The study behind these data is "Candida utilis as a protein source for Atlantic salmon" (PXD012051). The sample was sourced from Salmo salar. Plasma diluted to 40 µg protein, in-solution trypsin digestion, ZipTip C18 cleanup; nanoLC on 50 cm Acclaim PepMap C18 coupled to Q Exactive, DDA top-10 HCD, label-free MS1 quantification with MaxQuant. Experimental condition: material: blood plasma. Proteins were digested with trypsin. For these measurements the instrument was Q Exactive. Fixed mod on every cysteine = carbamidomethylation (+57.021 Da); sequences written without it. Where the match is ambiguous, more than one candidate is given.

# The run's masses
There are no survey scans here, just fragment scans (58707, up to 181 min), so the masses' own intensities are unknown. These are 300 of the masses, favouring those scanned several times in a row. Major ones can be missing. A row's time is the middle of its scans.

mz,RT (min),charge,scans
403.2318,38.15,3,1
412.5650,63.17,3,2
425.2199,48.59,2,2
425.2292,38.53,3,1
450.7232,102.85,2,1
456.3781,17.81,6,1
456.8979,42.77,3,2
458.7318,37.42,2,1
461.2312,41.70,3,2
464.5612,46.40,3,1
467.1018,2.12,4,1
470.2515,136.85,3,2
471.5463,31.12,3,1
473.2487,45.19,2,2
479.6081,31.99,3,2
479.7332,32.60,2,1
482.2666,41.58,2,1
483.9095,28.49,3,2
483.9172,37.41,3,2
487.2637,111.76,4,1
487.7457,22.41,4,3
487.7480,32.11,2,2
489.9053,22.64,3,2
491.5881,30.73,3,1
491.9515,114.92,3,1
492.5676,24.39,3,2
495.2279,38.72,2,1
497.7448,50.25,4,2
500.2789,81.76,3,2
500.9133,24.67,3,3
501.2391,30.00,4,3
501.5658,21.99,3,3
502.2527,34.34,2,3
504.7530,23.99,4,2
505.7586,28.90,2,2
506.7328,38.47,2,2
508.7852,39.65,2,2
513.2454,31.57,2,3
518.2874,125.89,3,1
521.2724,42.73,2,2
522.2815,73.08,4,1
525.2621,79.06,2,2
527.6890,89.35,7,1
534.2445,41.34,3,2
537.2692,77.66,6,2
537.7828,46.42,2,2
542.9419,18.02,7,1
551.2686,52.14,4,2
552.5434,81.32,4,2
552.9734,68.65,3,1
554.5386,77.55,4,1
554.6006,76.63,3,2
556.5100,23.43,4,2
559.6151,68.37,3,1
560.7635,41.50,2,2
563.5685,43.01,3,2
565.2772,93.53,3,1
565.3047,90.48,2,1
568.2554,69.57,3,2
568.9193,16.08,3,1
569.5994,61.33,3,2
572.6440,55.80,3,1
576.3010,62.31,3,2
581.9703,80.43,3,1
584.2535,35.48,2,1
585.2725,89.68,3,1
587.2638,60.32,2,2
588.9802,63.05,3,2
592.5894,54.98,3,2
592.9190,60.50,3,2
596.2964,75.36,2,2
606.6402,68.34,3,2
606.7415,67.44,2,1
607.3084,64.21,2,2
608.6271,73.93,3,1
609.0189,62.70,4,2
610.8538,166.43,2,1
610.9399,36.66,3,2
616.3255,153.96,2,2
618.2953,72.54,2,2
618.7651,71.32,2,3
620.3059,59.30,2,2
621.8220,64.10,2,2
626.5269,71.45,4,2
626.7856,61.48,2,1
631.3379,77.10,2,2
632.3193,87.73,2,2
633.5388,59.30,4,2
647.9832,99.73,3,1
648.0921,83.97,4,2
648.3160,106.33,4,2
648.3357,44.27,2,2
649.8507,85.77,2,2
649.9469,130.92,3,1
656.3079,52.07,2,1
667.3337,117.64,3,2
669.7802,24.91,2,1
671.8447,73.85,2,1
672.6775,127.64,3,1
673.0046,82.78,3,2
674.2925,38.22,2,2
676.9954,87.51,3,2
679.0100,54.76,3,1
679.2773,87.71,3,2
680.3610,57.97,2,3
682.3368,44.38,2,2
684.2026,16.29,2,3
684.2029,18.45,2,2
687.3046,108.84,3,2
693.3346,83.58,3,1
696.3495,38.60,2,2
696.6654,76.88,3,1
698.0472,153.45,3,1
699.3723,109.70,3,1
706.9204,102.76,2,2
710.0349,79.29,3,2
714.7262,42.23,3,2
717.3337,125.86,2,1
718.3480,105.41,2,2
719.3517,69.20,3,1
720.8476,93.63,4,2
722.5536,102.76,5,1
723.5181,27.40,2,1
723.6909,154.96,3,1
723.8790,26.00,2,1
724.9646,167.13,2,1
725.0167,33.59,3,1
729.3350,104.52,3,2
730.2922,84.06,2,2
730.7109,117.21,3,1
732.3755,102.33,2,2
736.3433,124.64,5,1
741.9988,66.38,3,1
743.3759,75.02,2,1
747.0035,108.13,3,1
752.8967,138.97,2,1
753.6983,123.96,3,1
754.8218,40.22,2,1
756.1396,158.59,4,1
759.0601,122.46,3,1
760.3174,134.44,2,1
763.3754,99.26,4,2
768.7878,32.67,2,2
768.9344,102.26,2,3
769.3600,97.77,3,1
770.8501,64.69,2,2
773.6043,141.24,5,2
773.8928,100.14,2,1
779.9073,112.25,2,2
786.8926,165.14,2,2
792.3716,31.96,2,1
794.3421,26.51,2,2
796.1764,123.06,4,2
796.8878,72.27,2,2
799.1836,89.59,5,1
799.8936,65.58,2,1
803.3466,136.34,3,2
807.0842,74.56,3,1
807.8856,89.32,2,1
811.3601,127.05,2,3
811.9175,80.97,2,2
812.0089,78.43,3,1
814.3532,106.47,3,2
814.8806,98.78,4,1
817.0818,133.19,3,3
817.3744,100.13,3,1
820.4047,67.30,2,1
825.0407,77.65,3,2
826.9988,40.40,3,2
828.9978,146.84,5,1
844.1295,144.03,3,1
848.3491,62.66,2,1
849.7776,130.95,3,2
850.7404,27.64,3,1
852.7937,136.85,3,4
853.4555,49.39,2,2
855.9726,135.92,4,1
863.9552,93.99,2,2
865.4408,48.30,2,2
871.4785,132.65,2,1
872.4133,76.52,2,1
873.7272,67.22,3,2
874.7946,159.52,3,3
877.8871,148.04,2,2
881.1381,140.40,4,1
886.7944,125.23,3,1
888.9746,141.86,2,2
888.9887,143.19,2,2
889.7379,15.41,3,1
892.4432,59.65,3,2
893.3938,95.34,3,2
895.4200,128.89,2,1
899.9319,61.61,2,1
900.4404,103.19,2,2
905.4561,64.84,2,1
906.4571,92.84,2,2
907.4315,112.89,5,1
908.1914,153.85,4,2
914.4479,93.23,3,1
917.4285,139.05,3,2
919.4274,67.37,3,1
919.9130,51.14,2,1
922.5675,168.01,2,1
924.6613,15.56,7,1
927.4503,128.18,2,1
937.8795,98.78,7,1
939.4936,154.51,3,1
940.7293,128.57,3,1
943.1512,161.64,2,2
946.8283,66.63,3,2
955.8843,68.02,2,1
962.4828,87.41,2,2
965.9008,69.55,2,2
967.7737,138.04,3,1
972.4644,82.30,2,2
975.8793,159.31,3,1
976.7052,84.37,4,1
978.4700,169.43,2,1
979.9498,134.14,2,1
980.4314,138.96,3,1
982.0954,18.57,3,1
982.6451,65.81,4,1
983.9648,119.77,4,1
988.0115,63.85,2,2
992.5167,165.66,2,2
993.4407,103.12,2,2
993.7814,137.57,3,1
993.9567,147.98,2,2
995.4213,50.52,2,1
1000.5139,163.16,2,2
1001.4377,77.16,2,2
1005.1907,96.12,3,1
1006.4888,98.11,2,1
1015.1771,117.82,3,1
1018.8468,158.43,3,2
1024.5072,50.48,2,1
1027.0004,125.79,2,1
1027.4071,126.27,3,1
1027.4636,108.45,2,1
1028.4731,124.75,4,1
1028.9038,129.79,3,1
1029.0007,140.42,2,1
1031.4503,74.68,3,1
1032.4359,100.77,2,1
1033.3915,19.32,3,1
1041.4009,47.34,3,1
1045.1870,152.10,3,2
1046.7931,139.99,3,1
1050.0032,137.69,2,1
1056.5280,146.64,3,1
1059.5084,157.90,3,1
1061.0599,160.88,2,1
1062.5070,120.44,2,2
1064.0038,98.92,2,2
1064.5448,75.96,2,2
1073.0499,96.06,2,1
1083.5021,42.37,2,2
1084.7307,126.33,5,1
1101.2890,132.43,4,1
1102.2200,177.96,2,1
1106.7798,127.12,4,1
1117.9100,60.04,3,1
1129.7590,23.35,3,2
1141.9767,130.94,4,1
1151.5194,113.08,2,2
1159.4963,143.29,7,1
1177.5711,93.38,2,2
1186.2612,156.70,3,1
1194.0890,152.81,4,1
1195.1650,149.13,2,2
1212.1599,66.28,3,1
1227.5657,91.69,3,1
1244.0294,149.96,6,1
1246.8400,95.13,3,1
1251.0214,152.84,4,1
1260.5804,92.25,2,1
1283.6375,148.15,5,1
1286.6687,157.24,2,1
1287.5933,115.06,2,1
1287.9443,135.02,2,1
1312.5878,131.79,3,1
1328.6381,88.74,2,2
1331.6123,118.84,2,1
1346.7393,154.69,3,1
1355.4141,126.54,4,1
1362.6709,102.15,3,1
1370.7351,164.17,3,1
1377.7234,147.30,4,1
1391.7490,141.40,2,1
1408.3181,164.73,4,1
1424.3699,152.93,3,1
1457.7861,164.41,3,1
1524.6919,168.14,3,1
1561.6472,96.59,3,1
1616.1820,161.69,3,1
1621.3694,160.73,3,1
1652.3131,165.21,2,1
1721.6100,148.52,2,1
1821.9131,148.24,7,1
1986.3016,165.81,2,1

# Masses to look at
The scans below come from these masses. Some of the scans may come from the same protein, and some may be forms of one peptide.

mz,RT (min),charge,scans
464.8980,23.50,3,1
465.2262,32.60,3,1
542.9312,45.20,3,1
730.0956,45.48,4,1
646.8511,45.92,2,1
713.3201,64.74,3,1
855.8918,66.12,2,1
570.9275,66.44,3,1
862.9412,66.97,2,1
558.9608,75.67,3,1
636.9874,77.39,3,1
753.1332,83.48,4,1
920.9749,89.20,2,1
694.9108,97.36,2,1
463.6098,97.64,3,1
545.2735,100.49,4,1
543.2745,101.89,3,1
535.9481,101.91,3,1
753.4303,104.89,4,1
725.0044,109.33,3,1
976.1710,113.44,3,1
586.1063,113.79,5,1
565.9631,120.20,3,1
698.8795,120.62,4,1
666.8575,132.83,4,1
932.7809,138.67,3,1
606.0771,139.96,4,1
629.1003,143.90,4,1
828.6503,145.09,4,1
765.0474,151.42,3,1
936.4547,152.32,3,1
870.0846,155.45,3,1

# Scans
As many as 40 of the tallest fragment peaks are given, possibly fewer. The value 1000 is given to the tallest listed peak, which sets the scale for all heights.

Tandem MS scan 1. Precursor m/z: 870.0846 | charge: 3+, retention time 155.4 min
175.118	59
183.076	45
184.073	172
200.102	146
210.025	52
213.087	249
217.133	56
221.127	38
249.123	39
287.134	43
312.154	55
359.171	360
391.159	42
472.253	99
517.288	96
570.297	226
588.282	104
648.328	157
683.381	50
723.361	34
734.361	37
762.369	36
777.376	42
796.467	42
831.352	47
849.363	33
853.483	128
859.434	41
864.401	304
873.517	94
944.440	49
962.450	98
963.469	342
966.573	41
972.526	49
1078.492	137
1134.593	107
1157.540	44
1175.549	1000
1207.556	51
Candidates, best first:
1) AEDGIFTDIPFNIPDVSEMGVWR (probable, 90%)
Protein: Complement C4 (LOC106573398, A0ABM3EVL7)
Fragment matches: 175.118 is y1+ | 183.076 is b2-H2O+ | 213.087 is internal-PD | 221.127 is internal-FT-CO | 249.123 is internal-FT | 312.154 is internal-PDV | 359.171 is internal-PFN | 472.253 is internal-IPFN | 517.288 is y4+ | 588.282 is y10++ | 648.328 is y5+ | 777.376 is y6+ | 831.352 is b8-H2O+ | 849.363 is b8+ | 864.401 is y7+ | 944.440 is b9-H2O+ | 962.450 is b9+ | 963.469 is y8+ | 1078.492 is y9+ | 1157.540 is y10-H2O+ | 1175.549 is y10+

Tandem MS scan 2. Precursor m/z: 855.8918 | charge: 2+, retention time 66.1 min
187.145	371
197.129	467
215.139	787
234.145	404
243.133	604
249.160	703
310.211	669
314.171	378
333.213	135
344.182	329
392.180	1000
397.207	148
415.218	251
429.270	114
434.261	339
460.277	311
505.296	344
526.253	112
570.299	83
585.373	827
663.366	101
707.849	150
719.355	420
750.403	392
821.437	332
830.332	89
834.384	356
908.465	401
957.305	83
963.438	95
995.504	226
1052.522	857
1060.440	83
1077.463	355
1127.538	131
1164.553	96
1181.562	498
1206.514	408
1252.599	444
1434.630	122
Candidates, best first:
1) LYDIENEDGSDAIEK (confident, 99%)
Protein: Complement C4 (LOC106573398, A0ABM3EVL7)
Fragment matches: 249.160 is a2+ | 314.171 is internal-AIE | 392.180 is b3+ | 460.277 is y4+ | 719.355 is y7+ | 834.384 is y8+ | 963.438 is y9+ | 1060.440 is y10-NH3+ | 1077.463 is y10+ | 1206.514 is y11+ | 1434.630 is y13+

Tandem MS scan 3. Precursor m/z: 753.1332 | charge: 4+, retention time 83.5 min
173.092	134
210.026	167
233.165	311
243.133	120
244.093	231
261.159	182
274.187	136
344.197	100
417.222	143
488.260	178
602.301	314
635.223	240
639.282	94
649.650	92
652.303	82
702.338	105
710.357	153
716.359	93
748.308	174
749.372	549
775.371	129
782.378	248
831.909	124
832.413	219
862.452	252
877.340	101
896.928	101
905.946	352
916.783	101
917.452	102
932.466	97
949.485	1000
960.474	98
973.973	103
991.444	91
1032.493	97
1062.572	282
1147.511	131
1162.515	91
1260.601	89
Candidates, best first:
1) IFTLNHSMRPHNDVFHISIFNAAGNR picked at isotope +1 (probable, 90%)
Protein: Complement C4 (LOC106573398, A0ABM3EVL7)
Fragment matches: 233.165 is a2+ | 261.159 is b2+ | 344.197 is b3-H2O+ | 417.222 is y4+ | 488.260 is y5+ | 602.301 is y6+ | 649.650 is b16+++ | 716.359 is b18+++ | 749.372 is y7+ | 782.378 is b13++ | 831.909 is b14++ | 832.413 is b14++ isotope | 862.452 is y8+ | 896.928 is b15-NH3++ | 916.783 is y24+++ | 932.466 is y9-NH3+ | 949.485 is y9+ | 973.973 is b16++ | 1062.572 is y10+

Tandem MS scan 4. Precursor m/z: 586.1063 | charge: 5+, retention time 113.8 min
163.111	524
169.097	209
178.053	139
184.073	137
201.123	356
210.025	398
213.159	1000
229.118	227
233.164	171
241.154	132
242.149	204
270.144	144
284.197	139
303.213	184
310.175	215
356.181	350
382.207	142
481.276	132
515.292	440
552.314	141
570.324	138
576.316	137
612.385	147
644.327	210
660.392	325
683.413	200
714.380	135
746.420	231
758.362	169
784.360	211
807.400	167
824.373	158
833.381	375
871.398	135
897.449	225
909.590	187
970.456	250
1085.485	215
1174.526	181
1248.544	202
Candidates, best first:
1) AVQTVAIGLLQPAPATFYDYYEPDRK (probable, 90%)
Protein: Complement C4 (LOC106573398, A0ABM3EVL7)
Fragment matches: 242.149 is internal-AIG | 270.144 is internal-PAT | 284.197 is internal-VAI | 303.213 is y2+ | 382.207 is b4-H2O+ | 481.276 is b5-H2O+ | 515.292 is y4+ | 552.314 is b6-H2O+ | 570.324 is b6+ | 644.327 is y5+ | 683.413 is b7+ | 784.360 is y12++ | 807.400 is y6+ | 824.373 is y13-NH3++ | 970.456 is y7+ | 1085.485 is y8+ | 1248.544 is y9+

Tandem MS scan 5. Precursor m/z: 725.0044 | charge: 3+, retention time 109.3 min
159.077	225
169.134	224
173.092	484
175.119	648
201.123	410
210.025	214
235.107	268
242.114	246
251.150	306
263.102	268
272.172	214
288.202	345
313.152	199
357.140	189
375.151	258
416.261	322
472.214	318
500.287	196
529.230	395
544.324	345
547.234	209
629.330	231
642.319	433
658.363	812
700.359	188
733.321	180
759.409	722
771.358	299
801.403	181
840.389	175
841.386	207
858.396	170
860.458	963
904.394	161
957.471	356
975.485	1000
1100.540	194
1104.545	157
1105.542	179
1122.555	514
Candidates, best first:
1) TASATDIEDFFDTTNQQIR (confident, 99%)
Protein: Complement C4 (LOC106573398, A0ABM3EVL7)
Fragment matches: 159.077 is internal-AS | 173.092 is b2+ | 175.119 is y1+ | 235.107 is internal-DF-CO | 242.114 is b3-H2O+ | 263.102 is internal-DF | 288.202 is y2+ | 313.152 is b4-H2O+ | 375.151 is internal-SATD | 416.261 is y3+ | 472.214 is internal-TNQQ | 529.230 is b6-H2O+ | 544.324 is y4+ | 547.234 is b6+ | 658.363 is y5+ | 759.409 is y6+ | 771.358 is b8-H2O+ | 860.458 is y7+ | 904.394 is b9+ | 957.471 is y8-H2O+ | 975.485 is y8+ | 1104.545 is y9-H2O+ | 1105.542 is y9-H2O+ isotope | 1122.555 is y9+

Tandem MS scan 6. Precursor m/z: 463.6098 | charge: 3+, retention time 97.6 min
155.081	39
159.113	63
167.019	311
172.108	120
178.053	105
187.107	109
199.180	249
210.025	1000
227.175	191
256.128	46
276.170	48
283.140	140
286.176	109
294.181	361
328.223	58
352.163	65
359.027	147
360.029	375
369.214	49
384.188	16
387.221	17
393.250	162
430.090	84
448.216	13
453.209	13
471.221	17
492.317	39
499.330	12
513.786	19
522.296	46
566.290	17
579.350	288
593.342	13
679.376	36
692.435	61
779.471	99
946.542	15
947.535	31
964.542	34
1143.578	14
Candidates, best first:
1) ILTPGQSLSVVFK (confident, 99%)
Protein: Complement C4 (LOC106573398, A0ABM3EVL7)
Fragment matches: 199.180 is a2+ | 227.175 is b2+ | 256.128 is internal-TPG | 276.170 is y2-H2O+ | 283.140 is internal-PGQ | 286.176 is internal-SVV | 294.181 is y2+ | 328.223 is b3+ | 369.214 is internal-LTPG | 384.188 is internal-TPGQ | 387.221 is internal-SLSV | 393.250 is y3+ | 492.317 is y4+ | 522.296 is y10-H2O++ | 579.350 is y5+ | 679.376 is b7-H2O+ | 692.435 is y6+ | 779.471 is y7+ | 946.542 is y9-H2O+ | 964.542 is y9+

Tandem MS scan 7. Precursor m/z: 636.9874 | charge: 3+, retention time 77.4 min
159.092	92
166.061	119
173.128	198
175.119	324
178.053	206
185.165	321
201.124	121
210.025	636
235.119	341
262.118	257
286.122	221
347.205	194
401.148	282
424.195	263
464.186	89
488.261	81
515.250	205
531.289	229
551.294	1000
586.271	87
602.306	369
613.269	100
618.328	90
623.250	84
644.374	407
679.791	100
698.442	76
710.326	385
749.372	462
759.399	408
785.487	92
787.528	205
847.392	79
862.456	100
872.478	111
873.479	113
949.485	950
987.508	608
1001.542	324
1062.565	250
Candidates, best first:
1) PHNDVFHISIFNAAGNR (confident, 99%)
Protein: Complement C4 (LOC106573398, A0ABM3EVL7)
Fragment matches: 175.119 is y1+ | 235.119 is b2+ | 424.195 is b7++ | 464.186 is b4+ | 488.261 is y5+ | 515.250 is b9-H2O++ | 602.306 is y6+ | 710.326 is b6+ | 749.372 is y7+ | 847.392 is b7+ | 862.456 is y8+ | 949.485 is y9+ | 1062.565 is y10+

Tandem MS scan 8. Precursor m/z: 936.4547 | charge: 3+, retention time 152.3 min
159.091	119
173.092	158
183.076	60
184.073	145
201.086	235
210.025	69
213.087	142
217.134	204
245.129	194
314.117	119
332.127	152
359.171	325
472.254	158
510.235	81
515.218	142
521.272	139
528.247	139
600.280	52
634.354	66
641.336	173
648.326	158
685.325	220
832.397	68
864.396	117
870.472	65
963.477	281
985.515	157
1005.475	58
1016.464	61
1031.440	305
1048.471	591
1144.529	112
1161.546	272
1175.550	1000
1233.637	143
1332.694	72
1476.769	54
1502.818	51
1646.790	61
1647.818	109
Candidates, best first:
1) [+43.0058]-RAEDGIFTDIPFNIPDVSEMGVWR (unlikely, 35%)
Protein: Complement C4 (LOC106573398, A0ABM3EVL7), if the peptide is right
Fragment matches: 159.091 is imm(W) | 173.092 is internal-AE-CO | 183.076 is internal-AE-H2O | 201.086 is internal-AE | 213.087 is internal-PD | 217.134 is internal-PF-CO | 245.129 is internal-PF | 359.171 is internal-PFN | 472.254 is internal-IPFN | 515.218 is b4+ | 648.326 is y5+ | 685.325 is b6+ | 832.397 is b7+ | 864.396 is y7+ | 963.477 is y8+ | 1031.440 is b9-NH3+ | 1048.471 is b9+ | 1144.529 is b10-NH3+ | 1161.546 is b10+ | 1175.550 is y10+ | 1646.790 is y14+

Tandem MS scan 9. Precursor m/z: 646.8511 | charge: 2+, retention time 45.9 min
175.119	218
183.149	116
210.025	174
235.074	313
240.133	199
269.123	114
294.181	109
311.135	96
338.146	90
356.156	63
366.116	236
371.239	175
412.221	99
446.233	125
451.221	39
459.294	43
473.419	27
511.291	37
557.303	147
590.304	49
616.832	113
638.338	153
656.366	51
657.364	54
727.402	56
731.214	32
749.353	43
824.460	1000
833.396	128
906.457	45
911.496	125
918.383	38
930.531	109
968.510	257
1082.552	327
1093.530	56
Candidates, best first:
1) LPNGSPAVGEPVR (confident, 99%)
Protein: Complement C4 (LOC106573398, A0ABM3EVL7)
Fragment matches: 175.119 is y1+ | 183.149 is a2+ | 269.123 is internal-PNG | 356.156 is internal-PNGS | 371.239 is y3+ | 451.221 is b5-H2O+ | 557.303 is y5+ | 590.304 is y12++ | 638.338 is p-NH3++ | 656.366 is y6+ | 727.402 is y7+ | 824.460 is y8+ | 911.496 is y9+ | 968.510 is y10+ | 1082.552 is y11+

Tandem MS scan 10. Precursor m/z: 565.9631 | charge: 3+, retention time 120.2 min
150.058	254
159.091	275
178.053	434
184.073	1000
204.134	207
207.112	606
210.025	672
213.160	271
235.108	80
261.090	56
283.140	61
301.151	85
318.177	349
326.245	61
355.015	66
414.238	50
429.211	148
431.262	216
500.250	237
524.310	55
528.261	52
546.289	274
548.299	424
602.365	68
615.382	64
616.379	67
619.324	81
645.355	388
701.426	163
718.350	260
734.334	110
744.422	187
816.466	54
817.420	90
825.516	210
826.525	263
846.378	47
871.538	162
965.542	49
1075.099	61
Candidates, best first:
1) SFPPSFAFAVVDINGK (confident, 99%)
Protein: Complement C4 (LOC106573398, A0ABM3EVL7)
Fragment matches: 204.134 is y2+ | 207.112 is a2+ | 235.108 is b2+ | 301.151 is y3-NH3+ | 318.177 is y3+ | 414.238 is y4-NH3+ | 429.211 is b4+ | 431.262 is y4+ | 500.250 is internal-PPSFA | 546.289 is y5+ | 645.355 is y6+ | 744.422 is y7+

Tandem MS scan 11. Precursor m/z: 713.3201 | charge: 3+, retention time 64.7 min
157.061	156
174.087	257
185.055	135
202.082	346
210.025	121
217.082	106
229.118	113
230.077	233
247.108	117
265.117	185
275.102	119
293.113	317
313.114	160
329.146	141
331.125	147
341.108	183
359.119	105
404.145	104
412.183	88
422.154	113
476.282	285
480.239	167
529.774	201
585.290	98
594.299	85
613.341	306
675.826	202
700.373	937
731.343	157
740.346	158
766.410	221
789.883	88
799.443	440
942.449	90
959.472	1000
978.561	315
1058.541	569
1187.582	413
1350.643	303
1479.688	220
Candidates, best first:
1) NSENDVEYEVCVSHSLTR (confident, 99%)
Protein: Complement C4 (LOC106573398, A0ABM3EVL7)
Fragment matches: 174.087 is a2+ | 185.055 is b2-NH3+ | 202.082 is b2+ | 217.082 is internal-SE | 229.118 is internal-VE | 230.077 is internal-ND | 265.117 is internal-EY-CO | 275.102 is internal-EY-H2O | 293.113 is internal-EY | 313.114 is b3-H2O+ | 329.146 is internal-NDV | 331.125 is b3+ | 341.108 is internal-END-H2O | 359.119 is internal-END | 404.145 is internal-EYE-H2O | 422.154 is internal-EYE | 476.282 is y4+ | 480.239 is y8++ | 529.774 is y9++ | 585.290 is y10-H2O++ | 594.299 is y10++ | 613.341 is y5+ | 675.826 is y11++ | 700.373 is y6+ | 731.343 is y12-H2O++ | 740.346 is y12++ | 789.883 is y13++ | 799.443 is y7+ | 942.449 is y8-NH3+ | 959.472 is y8+ | 1058.541 is y9+ | 1187.582 is y10+ | 1350.643 is y11+ | 1479.688 is y12+

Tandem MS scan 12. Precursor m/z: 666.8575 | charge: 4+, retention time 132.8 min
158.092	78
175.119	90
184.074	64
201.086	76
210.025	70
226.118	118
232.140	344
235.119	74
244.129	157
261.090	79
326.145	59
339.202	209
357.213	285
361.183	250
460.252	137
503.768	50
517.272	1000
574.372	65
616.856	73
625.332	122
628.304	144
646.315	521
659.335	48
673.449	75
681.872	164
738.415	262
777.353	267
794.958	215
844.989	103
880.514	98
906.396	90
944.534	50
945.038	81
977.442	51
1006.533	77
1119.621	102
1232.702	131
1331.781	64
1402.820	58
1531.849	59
Candidates, best first:
1) DKLPTFVDVPHLLLVAEMEGVEGR (confident, 99%)
Protein: Complement C4 (LOC106573398, A0ABM3EVL7)
Fragment matches: 158.092 is y1-NH3+ | 175.119 is y1+ | 201.086 is internal-AE | 226.118 is b2-H2O+ | 232.140 is y2+ | 235.119 is internal-PH | 244.129 is b2+ | 261.090 is internal-EM | 339.202 is b3-H2O+ | 357.213 is b3+ | 361.183 is y3+ | 460.252 is y4+ | 517.272 is y5+ | 574.372 is internal-PHLLL | 625.332 is b11++ | 628.304 is y6-H2O+ | 646.315 is y6+ | 659.335 is internal-PTFVDV | 681.872 is b12++ | 738.415 is b13++ | 777.353 is y7+ | 794.958 is b14++ | 906.396 is y8+ | 944.534 is b17++ | 945.038 is b17++ isotope | 977.442 is y9+

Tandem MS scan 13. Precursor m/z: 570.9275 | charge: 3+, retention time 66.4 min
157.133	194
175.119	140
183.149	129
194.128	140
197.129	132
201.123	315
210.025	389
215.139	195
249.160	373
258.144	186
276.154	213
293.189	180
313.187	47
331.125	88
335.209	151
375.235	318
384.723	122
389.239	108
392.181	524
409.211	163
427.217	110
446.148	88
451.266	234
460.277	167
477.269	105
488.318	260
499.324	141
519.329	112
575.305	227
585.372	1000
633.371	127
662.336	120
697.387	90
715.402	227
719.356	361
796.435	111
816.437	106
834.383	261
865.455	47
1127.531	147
The same neutral mass as scan 2, at another charge and at about the same time. Recurring here: scan 2's b3+, y4+, y7+ and y8+.
Candidates, best first:
1) LYDIENEDGSDAIEK (confident, 99%)
Protein: Complement C4 (LOC106573398, A0ABM3EVL7)
Fragment matches: 249.160 is a2+ | 258.144 is y2-H2O+ | 276.154 is y2+ | 331.125 is internal-GSDA | 389.239 is y3+ | 392.181 is b3+ | 460.277 is y4+ | 575.305 is y5+ | 662.336 is y6+ | 719.356 is y7+ | 834.383 is y8+

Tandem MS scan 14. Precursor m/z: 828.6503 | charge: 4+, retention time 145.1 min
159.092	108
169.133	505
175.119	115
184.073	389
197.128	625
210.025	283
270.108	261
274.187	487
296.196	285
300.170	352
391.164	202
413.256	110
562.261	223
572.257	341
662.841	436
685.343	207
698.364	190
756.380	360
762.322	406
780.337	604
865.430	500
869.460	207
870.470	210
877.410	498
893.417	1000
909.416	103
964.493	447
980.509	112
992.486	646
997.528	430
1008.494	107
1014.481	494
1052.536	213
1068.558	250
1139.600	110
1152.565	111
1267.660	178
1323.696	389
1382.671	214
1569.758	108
Candidates, best first:
1) RFEEMSIVPVVYNYW[+15.9949]DQAAQIALHMER (likely, 70%)
2) RFEEMSIVP[+15.9949]VVYNYWDQAAQIALHMER (unlikely, 15%)
The site of the modification is ambiguous.
Protein: Complement C4 (LOC106573398, A0ABM3EVL7)
Fragment matches (first sequence): 159.092 is imm(W) | 169.133 is internal-VP-CO | 175.119 is y1+ | 197.128 is internal-VP | 296.196 is internal-VPV | 562.261 is b4+ | 572.257 is y4+ | 685.343 is y5+ | 756.380 is y6+ | 762.322 is b6-H2O+ | 780.337 is b6+ | 869.460 is y7+ | 870.470 is y7+ isotope | 893.417 is b7+ | 964.493 is a8+ | 980.509 is y8-NH3+ | 992.486 is b8+ | 997.528 is y8+ | 1014.481 is b16-NH3++ | 1068.558 is y9+ | 1139.600 is y10+ | 1267.660 is y11+ | 1382.671 is y12+ | 1569.758 is y26-NH3++

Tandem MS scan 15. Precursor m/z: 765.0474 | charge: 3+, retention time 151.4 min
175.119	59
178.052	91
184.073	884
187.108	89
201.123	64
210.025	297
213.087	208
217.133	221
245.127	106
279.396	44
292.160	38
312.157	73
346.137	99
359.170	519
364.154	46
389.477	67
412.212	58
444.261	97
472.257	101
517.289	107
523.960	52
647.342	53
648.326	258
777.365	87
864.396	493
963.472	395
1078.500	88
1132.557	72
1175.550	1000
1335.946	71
Compared with scan 1, this peptide measures about 315.11 Da lighter. Recurring here: scan 1's y1+, y4+, y5+, y6+, y7+, y8+, y9+ and y10+. Shifted by that mass: scan 1's b9+ to 647.342 (b6+ here).
Candidates, best first:
1) GIFTDIPFNIPDVSEMGVWR (probable, 90%)
Protein: Complement C4 (LOC106573398, A0ABM3EVL7)
Fragment matches: 175.119 is y1+ | 187.108 is internal-VS | 213.087 is internal-PD | 217.133 is internal-PF-CO | 245.127 is internal-PF | 312.157 is internal-PDV | 359.170 is internal-PFN | 472.257 is internal-IPFN | 517.289 is y4+ | 647.342 is b6+ | 648.326 is y5+ | 777.365 is y6+ | 864.396 is y7+ | 963.472 is y8+ | 1078.500 is y9+ | 1175.550 is y10+

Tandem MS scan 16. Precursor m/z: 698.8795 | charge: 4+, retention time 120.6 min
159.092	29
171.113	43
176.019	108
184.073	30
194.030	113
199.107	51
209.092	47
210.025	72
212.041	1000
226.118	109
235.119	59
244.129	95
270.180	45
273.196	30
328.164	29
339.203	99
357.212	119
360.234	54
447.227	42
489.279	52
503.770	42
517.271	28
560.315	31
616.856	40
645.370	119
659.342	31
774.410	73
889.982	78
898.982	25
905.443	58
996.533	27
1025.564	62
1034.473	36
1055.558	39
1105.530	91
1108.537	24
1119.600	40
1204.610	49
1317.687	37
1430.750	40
Against scan 12, the neutral mass is about 128.09 Da heavier. The peaks in common include scan 12's b2+ and b3+. Moved by the same mass: that scan's y2+ to 360.234 (y3+ here), y3+ to 489.279 (y4+ here), y5+ to 645.370 (y6+ here), y6+ to 774.410 (y7+ here), y7+ to 905.443 (y8+ here).
Candidates, best first:
1) DKLPTFVDVPHLLLVAEMEGVEGRK (confident, 99%)
Protein: Complement C4 (LOC106573398, A0ABM3EVL7)
Fragment matches: 226.118 is b2-H2O+ | 244.129 is b2+ | 339.203 is b3-H2O+ | 357.212 is b3+ | 360.234 is y3+ | 489.279 is y4+ | 645.370 is y6+ | 659.342 is y12++ | 774.410 is y7+ | 905.443 is y8+ | 996.533 is y18++ | 1034.473 is y9+ | 1105.530 is y10+ | 1119.600 is y20++ | 1204.610 is y11+ | 1317.687 is y12+ | 1430.750 is y13+

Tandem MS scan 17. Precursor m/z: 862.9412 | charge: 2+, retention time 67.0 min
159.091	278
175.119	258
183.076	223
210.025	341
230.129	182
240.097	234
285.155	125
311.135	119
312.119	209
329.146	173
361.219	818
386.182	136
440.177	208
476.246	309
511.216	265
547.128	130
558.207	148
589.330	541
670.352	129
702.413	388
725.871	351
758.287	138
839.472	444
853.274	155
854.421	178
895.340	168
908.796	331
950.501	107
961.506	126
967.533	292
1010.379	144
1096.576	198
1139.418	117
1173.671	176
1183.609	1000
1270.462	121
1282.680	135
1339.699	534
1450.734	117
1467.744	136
Candidates, best first:
1) WAQGVSEQHIIDSVR (confident, 99%)
Protein: Complement C4 (LOC106573398, A0ABM3EVL7)
Fragment matches: 159.091 is imm(W) | 175.119 is y1+ | 230.129 is a2+ | 285.155 is internal-QGV | 361.219 is y3+ | 386.182 is b3+ | 476.246 is y4+ | 589.330 is y5+ | 670.352 is y12++ | 702.413 is y6+ | 725.871 is y13-NH3++ | 839.472 is y7+ | 854.421 is p-NH3++ | 950.501 is y8-NH3+ | 967.533 is y8+ | 1096.576 is y9+ | 1183.609 is y10+ | 1282.680 is y11+ | 1339.699 is y12+ | 1450.734 is y13-NH3+ | 1467.744 is y13+

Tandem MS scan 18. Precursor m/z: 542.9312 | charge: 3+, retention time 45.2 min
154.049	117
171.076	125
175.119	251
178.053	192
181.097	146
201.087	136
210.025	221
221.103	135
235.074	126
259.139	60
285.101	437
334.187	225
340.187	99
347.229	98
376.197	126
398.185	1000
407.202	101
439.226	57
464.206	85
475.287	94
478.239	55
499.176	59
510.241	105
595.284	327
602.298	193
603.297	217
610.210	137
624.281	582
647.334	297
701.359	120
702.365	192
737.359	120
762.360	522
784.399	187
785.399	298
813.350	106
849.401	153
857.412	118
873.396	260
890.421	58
Candidates, best first:
1) M[+15.9949]HLPELQDGDQTVK (confident, 99%)
Protein: Complement C4 (LOC106573398, A0ABM3EVL7)
Fragment matches: 221.103 is b2-CH4SO+ | 285.101 is b2+ | 334.187 is b3-CH4SO+ | 340.187 is internal-LPE | 347.229 is y3+ | 398.185 is b3+ | 475.287 is y4+ | 624.281 is b5+ | 647.334 is y6+ | 737.359 is b6+ | 762.360 is y7+ | 873.396 is y8-NH3+ | 890.421 is y8+

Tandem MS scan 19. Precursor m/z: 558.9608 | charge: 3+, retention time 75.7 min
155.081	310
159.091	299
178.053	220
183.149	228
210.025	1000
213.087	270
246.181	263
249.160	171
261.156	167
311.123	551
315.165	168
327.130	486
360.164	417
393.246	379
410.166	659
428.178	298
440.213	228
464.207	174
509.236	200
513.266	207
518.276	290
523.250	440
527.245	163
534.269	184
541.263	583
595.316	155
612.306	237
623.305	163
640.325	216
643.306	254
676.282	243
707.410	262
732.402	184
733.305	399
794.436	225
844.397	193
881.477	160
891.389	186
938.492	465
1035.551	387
Candidates, best first:
1) LPDNTVPGSSSNIFVK (confident, 99%)
Protein: Complement C4 (LOC106573398, A0ABM3EVL7)
Fragment matches: 183.149 is a2+ | 246.181 is y2+ | 315.165 is internal-NTV | 327.130 is internal-PDN | 393.246 is y3+ | 428.178 is internal-PDNT | 440.213 is b4+ | 513.266 is a5+ | 518.276 is y10++ | 523.250 is b5-H2O+ | 527.245 is internal-PDNTV | 541.263 is b5+ | 623.305 is b6-NH3+ | 640.325 is b6+ | 707.410 is y6+ | 794.436 is y7+ | 881.477 is y8+ | 938.492 is y9+ | 1035.551 is y10+

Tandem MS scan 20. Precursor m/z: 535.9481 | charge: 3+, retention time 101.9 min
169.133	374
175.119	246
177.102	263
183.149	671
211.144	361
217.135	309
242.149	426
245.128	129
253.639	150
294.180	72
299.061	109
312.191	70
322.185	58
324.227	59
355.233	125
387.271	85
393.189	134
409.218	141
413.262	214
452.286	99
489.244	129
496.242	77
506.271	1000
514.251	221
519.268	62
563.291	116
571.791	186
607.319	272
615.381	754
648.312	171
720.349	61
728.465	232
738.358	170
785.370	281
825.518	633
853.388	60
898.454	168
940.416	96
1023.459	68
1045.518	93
Candidates, best first:
1) IQLPITSDMTPSFR (confident, 99%)
Protein: Complement C4 (LOC106573398, A0ABM3EVL7)
Fragment matches: 175.119 is y1+ | 242.149 is b2+ | 245.128 is y4-NH3++ | 253.639 is y4++ | 294.180 is internal-PIT-H2O | 312.191 is internal-PIT | 322.185 is y2+ | 324.227 is internal-LPI | 355.233 is b3+ | 409.218 is y3+ | 452.286 is b4+ | 489.244 is y4-NH3+ | 506.271 is y4+ | 514.251 is internal-PITSD | 607.319 is y5+ | 720.349 is y6-H2O+ | 738.358 is y6+ | 853.388 is y7+ | 940.416 is y8+ | 1023.459 is y9-H2O+
Likely interfering peptide: GFFDPFLHENVMR (3+), giving 519.268 is y4+ | 648.312 is y5+ | 785.370 is y6+ | 898.454 is y7+ | 1045.518 is y8+

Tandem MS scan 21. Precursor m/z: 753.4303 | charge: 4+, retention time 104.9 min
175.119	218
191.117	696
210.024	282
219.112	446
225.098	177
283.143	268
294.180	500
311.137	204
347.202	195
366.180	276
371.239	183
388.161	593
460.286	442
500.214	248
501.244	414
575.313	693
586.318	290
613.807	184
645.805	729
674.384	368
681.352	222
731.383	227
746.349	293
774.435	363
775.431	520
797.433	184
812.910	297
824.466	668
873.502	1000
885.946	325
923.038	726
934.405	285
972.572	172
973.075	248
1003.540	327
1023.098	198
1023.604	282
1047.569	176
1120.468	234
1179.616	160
Candidates, best first:
1) SHYIPGVPLTVVVVVRLPNGSPAVGEPVR picked at isotope +2 (probable, 90%)
Protein: Complement C4 (LOC106573398, A0ABM3EVL7)
Fragment matches: 175.119 is y1+ | 225.098 is b2+ | 371.239 is y3+ | 388.161 is b3+ | 501.244 is b4+ | 774.435 is y15++ | 824.466 is y8+ | 873.502 is y17++ | 923.038 is y18++ | 972.572 is y19++ | 973.075 is y19++ isotope | 1023.098 is y20++ | 1023.604 is y20++ isotope | 1047.569 is b10-H2O+ | 1179.616 is y12+

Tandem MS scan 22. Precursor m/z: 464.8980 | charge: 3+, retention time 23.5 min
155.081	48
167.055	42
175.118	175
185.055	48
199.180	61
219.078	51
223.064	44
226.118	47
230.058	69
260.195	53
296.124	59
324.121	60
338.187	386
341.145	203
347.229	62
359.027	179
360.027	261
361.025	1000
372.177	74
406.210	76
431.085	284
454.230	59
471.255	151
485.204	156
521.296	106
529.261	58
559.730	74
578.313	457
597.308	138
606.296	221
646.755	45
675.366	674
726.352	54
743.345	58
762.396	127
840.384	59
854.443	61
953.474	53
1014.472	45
Candidates, best first:
1) NDKLCSPGSSSIK (confident, 99%)
Protein: Complement C4 (LOC106573398, A0ABM3EVL7)
Fragment matches: 260.195 is y2+ | 338.187 is y7++ | 341.145 is b3-NH3+ | 347.229 is y3+ | 454.230 is b4-NH3+ | 471.255 is b4+ | 521.296 is y5+ | 529.261 is internal-PGSSSI | 578.313 is y6+ | 675.366 is y7+ | 762.396 is y8+

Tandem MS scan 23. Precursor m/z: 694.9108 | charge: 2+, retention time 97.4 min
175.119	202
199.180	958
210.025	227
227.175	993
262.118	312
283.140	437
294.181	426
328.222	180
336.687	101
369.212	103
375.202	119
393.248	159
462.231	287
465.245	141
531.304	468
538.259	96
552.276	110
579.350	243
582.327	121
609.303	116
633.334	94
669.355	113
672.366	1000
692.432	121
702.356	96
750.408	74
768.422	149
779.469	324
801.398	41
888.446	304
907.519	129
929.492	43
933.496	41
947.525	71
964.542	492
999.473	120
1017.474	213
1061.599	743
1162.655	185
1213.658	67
The same neutral mass as scan 6, in a different charge state and at about the same time. The peaks in common include that scan's b2+, b3+, y2+, y3+, y5+, y6+, y7+ and y9+.
Candidates, best first:
1) ILTPGQSLSVVFK (confident, 99%)
Protein: Complement C4 (LOC106573398, A0ABM3EVL7)
Fragment matches: 199.180 is a2+ | 227.175 is b2+ | 283.140 is internal-PGQ | 294.181 is y2+ | 328.222 is b3+ | 369.212 is internal-LTPG | 393.248 is y3+ | 531.304 is y10++ | 579.350 is y5+ | 692.432 is y6+ | 779.469 is y7+ | 907.519 is y8+ | 947.525 is y9-NH3+ | 964.542 is y9+ | 1061.599 is y10+ | 1162.655 is y11+

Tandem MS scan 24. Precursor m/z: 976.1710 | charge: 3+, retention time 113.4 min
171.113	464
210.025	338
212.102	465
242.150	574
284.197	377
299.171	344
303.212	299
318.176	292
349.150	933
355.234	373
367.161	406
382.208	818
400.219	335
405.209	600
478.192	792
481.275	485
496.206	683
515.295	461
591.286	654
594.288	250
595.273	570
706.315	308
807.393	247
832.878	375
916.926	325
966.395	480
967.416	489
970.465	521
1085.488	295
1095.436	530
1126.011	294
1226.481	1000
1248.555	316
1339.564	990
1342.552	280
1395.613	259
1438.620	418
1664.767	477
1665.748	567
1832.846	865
Same neutral mass as scan 4, in a different charge state and at about the same time. Shared peaks include scan 4's y2+, y4+, y6+, y7+, y8+ and y9+.
Candidates, best first:
1) AVQTVAIGLLQPAPATFYDYYEPDRK (probable, 90%)
Protein: Complement C4 (LOC106573398, A0ABM3EVL7)
Fragment matches: 171.113 is b2+ | 242.150 is internal-AIG | 284.197 is internal-VAI | 299.171 is b3+ | 303.212 is y2+ | 355.234 is internal-LLQ | 382.208 is b4-H2O+ | 400.219 is b4+ | 481.275 is b5-H2O+ | 515.295 is y4+ | 807.393 is y6+ | 832.878 is y13++ | 916.926 is y15++ | 970.465 is y7+ | 1085.488 is y8+ | 1248.555 is y9+ | 1395.613 is y10+ | 1664.767 is y13+ | 1832.846 is y15+

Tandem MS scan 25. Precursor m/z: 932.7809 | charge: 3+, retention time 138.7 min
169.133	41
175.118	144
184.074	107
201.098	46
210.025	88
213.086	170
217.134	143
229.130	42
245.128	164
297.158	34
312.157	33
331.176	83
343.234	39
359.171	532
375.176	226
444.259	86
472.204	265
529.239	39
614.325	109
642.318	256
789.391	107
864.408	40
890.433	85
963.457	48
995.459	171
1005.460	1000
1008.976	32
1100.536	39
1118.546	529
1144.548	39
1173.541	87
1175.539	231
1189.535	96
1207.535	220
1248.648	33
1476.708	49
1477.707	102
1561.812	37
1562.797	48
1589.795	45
Candidates, best first: unassigned

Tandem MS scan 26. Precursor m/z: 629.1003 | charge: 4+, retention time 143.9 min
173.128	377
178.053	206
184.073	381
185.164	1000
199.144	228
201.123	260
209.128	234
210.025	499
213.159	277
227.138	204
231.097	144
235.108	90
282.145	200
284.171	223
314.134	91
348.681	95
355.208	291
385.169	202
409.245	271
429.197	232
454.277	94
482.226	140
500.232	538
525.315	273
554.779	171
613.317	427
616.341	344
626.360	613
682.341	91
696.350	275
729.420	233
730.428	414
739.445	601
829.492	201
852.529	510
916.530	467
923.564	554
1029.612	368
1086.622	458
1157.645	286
Candidates, best first:
1) LVPTTEAITVETTAYALLTAVAHK (probable, 90%)
Protein: Complement C4 (LOC106573398, A0ABM3EVL7)
Fragment matches: 173.128 is internal-TV-CO | 185.164 is a2+ | 201.123 is internal-TV | 213.159 is b2+ | 231.097 is internal-TE | 235.108 is internal-AY | 284.171 is y2+ | 355.208 is y3+ | 429.197 is internal-PTTE | 454.277 is y4+ | 500.232 is internal-PTTEA | 525.315 is y5+ | 613.317 is internal-PTTEAI | 626.360 is y6+ | 739.445 is y7+ | 852.529 is y8+ | 923.564 is y9+ | 1086.622 is y10+

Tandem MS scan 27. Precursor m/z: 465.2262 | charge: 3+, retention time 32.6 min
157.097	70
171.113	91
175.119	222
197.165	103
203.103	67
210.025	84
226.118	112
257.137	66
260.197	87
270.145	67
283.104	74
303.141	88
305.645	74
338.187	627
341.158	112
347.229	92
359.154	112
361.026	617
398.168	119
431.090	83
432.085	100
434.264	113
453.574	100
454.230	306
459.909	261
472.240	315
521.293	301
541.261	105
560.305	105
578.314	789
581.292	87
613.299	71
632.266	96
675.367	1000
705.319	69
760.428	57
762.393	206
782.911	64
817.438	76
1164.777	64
Compared with scan 22, the neutral mass is about 0.98 Da heavier. The peaks in common include that scan's y2+, y3+, y5+, y6+, y7+, y7++ and y8+. Moved by the same mass: that scan's b4+ to 472.240.
Candidates, best first:
1) N[+0.9840]DKLCSPGSSSIK (probable, 95%)
Protein: Complement C4 (LOC106573398, A0ABM3EVL7)
Fragment matches: 260.197 is y2+ | 338.187 is y7++ | 347.229 is y3+ | 359.154 is b3+ | 434.264 is y4+ | 454.230 is b4-H2O+ | 472.240 is b4+ | 521.293 is y5+ | 560.305 is y6-H2O+ | 578.314 is y6+ | 632.266 is b5+ | 675.367 is y7+ | 762.393 is y8+

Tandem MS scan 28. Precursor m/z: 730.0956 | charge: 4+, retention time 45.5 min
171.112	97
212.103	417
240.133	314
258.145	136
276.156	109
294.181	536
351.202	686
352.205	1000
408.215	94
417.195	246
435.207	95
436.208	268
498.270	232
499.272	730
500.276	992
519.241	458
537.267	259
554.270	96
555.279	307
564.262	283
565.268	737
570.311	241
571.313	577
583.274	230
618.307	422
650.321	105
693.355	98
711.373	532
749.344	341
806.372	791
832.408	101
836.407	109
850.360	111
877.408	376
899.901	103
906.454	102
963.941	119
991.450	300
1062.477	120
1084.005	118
Candidates, best first:
1) LKGLATEGKDHCHGWYANAGMVNEEK picked at isotope +2 (probable, 90%)
Protein: Complement C4 (LOC106573398, A0ABM3EVL7)
Fragment matches: 258.145 is y2-H2O+ | 276.156 is y2+ | 498.270 is b10-H2O++ | 519.241 is y4+ | 618.307 is y5+ | 749.344 is y6+ | 806.372 is y7+ | 877.408 is y8+ | 991.450 is y9+ | 1062.477 is y10+ | 1084.005 is b20++

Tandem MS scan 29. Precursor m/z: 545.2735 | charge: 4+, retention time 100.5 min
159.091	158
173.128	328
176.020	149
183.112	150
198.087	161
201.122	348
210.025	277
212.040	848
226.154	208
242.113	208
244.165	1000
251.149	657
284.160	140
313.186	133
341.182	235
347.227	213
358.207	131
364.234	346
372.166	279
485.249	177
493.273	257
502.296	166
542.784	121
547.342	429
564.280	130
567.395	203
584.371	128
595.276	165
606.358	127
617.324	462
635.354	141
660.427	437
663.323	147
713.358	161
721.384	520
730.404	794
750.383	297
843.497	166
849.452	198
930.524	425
Candidates, best first:
1) AYHLLDTSDDCNLLSITVK (probable, 90%)
Protein: Complement C4 (LOC106573398, A0ABM3EVL7)
Fragment matches: 347.227 is y3+ | 372.166 is b3+ | 485.249 is b4+ | 547.342 is y5+ | 660.427 is y6+ | 713.358 is b6+

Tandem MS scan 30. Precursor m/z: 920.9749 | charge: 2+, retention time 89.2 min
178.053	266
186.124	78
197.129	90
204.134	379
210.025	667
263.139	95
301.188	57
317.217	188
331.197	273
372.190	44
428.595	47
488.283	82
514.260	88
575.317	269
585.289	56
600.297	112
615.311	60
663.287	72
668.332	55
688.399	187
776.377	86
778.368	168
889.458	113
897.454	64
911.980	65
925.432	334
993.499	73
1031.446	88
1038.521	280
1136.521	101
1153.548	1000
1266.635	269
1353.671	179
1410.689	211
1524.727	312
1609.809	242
Candidates, best first: no peptide assigned

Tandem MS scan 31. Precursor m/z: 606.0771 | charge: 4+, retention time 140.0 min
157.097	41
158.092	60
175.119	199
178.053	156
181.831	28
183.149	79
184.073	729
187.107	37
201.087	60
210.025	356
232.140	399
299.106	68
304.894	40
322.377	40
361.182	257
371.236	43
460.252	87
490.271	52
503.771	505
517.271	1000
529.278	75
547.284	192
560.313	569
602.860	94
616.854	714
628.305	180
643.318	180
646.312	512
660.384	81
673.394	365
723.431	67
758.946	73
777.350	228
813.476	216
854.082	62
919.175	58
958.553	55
Against scan 12, this peptide measures about 243.12 Da lighter. Shared peaks include scan 12's y1+, y2+, y3+, y4+, y5+, y6+ and y7+. Shifted by that mass, divided by the ion's charge: scan 12's b11++ to 503.771 (b9++ here), b12++ to 560.313 (b10++ here), b13++ to 616.854 (b11++ here), b14++ to 673.394 (b12++ here).
Candidates, best first:
1) LPTFVDVPHLLLVAEMEGVEGR (confident, 99%)
Protein: Complement C4 (LOC106573398, A0ABM3EVL7)
Fragment matches: 157.097 is internal-GV | 158.092 is y1-NH3+ | 175.119 is y1+ | 183.149 is a2+ | 201.087 is internal-AE | 232.140 is y2+ | 361.182 is y3+ | 460.252 is y4+ | 503.771 is b9++ | 517.271 is y5+ | 560.313 is b10++ | 616.854 is b11++ | 628.305 is y6-H2O+ | 643.318 is y12-NH3++ | 646.312 is y6+ | 673.394 is b12++ | 777.350 is y7+

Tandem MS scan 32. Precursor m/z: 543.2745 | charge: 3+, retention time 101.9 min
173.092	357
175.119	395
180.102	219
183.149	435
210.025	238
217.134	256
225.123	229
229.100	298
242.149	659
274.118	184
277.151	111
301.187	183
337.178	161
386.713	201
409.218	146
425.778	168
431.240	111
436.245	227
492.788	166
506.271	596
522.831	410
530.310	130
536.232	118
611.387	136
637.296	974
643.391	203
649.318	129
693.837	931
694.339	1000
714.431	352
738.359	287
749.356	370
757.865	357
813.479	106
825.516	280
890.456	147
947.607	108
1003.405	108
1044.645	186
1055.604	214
Against scan 20, this peptide measures about 21.98 Da heavier. The peaks in common include that scan's b2+, y1+, y3+, y4+ and y6+.
Candidates, best first:
1) IQLPITSDMTPSFR with a sodium ion in place of a proton (+21.982 Da) (unlocalised) (probable, 90%)
Protein: Complement C4 (LOC106573398, A0ABM3EVL7)
Fragment matches: 175.119 is y1+ | 225.123 is b2-NH3+ | 242.149 is b2+ | 409.218 is y3+ | 506.271 is y4+ | 536.232 is internal-PITSD[+21.9819] | 637.296 is y11++ | 693.837 is y12++ | 694.339 is y12++ isotope | 738.359 is y6+ | 749.356 is y13-NH3++ | 757.865 is y13++ | 890.456 is b8+

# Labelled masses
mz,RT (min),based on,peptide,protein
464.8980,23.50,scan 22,NDKLCSPGSSSIK,Complement C4 (A0ABM3EVL7)
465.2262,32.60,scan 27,N[+0.9840]DKLCSPGSSSIK,Complement C4 (A0ABM3EVL7)
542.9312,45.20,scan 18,M[+15.9949]HLPELQDGDQTVK,Complement C4 (A0ABM3EVL7)
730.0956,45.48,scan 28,LKGLATEGKDHCHGWYANAGMVNEEK picked at isotope +2,Complement C4 (A0ABM3EVL7)
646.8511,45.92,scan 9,LPNGSPAVGEPVR,Complement C4 (A0ABM3EVL7)
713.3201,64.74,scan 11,NSENDVEYEVCVSHSLTR,Complement C4 (A0ABM3EVL7)
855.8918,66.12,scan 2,LYDIENEDGSDAIEK,Complement C4 (A0ABM3EVL7)
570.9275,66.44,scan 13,LYDIENEDGSDAIEK,Complement C4 (A0ABM3EVL7)
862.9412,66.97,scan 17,WAQGVSEQHIIDSVR,Complement C4 (A0ABM3EVL7)
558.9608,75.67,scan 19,LPDNTVPGSSSNIFVK,Complement C4 (A0ABM3EVL7)
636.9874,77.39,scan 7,PHNDVFHISIFNAAGNR,Complement C4 (A0ABM3EVL7)
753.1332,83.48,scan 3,IFTLNHSMRPHNDVFHISIFNAAGNR picked at isotope +1,Complement C4 (A0ABM3EVL7)
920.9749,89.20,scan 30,not assigned,-
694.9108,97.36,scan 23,ILTPGQSLSVVFK,Complement C4 (A0ABM3EVL7)
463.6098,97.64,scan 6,ILTPGQSLSVVFK,Complement C4 (A0ABM3EVL7)
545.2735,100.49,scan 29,AYHLLDTSDDCNLLSITVK,Complement C4 (A0ABM3EVL7)
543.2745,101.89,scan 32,IQLPITSDMTPSFR with a sodium ion in place of a proton (+21.982 Da); the site is not settled,Complement C4 (A0ABM3EVL7)
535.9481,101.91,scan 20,IQLPITSDMTPSFR,Complement C4 (A0ABM3EVL7)
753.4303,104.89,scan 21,SHYIPGVPLTVVVVVRLPNGSPAVGEPVR picked at isotope +2,Complement C4 (A0ABM3EVL7)
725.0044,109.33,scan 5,TASATDIEDFFDTTNQQIR,Complement C4 (A0ABM3EVL7)
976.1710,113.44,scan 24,AVQTVAIGLLQPAPATFYDYYEPDRK,Complement C4 (A0ABM3EVL7)
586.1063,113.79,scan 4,AVQTVAIGLLQPAPATFYDYYEPDRK,Complement C4 (A0ABM3EVL7)
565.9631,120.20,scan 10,SFPPSFAFAVVDINGK,Complement C4 (A0ABM3EVL7)
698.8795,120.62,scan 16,DKLPTFVDVPHLLLVAEMEGVEGRK,Complement C4 (A0ABM3EVL7)
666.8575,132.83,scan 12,DKLPTFVDVPHLLLVAEMEGVEGR,Complement C4 (A0ABM3EVL7)
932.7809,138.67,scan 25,not assigned,-
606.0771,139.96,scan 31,LPTFVDVPHLLLVAEMEGVEGR,Complement C4 (A0ABM3EVL7)
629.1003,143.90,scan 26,LVPTTEAITVETTAYALLTAVAHK,Complement C4 (A0ABM3EVL7)
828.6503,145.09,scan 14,RFEEMSIVPVVYNYW[+15.9949]DQAAQIALHMER (site uncertain),Complement C4 (A0ABM3EVL7)
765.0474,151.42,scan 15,GIFTDIPFNIPDVSEMGVWR,Complement C4 (A0ABM3EVL7)
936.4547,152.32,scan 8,[+43.0058]-RAEDGIFTDIPFNIPDVSEMGVWR (only a guess),"Complement C4 (A0ABM3EVL7), if the peptide is right"
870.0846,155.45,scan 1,AEDGIFTDIPFNIPDVSEMGVWR,Complement C4 (A0ABM3EVL7)

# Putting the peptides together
- Scans 1, 2, 3, 4, 5, 6, 7, 9, 10, 11, 12, 13, 14, 15, 16, 17, 18, 19, 20, 21, 22, 23, 24, 26, 27, 28, 29, 31 and 32: 24 peptides of Complement C4 (LOC106573398, A0ABM3EVL7). These scans cover residues 90-114, 146-171, 179-201, 369-411, 465-477, 512-525, 742-760, 762-777, 830-869, 902-916, 954-969, 1092-1106, 1214-1239, 1242-1265, 1369-1387, 1443-1460 and 1521-1546 of its 1724 residues. Scan 8 may belong here too.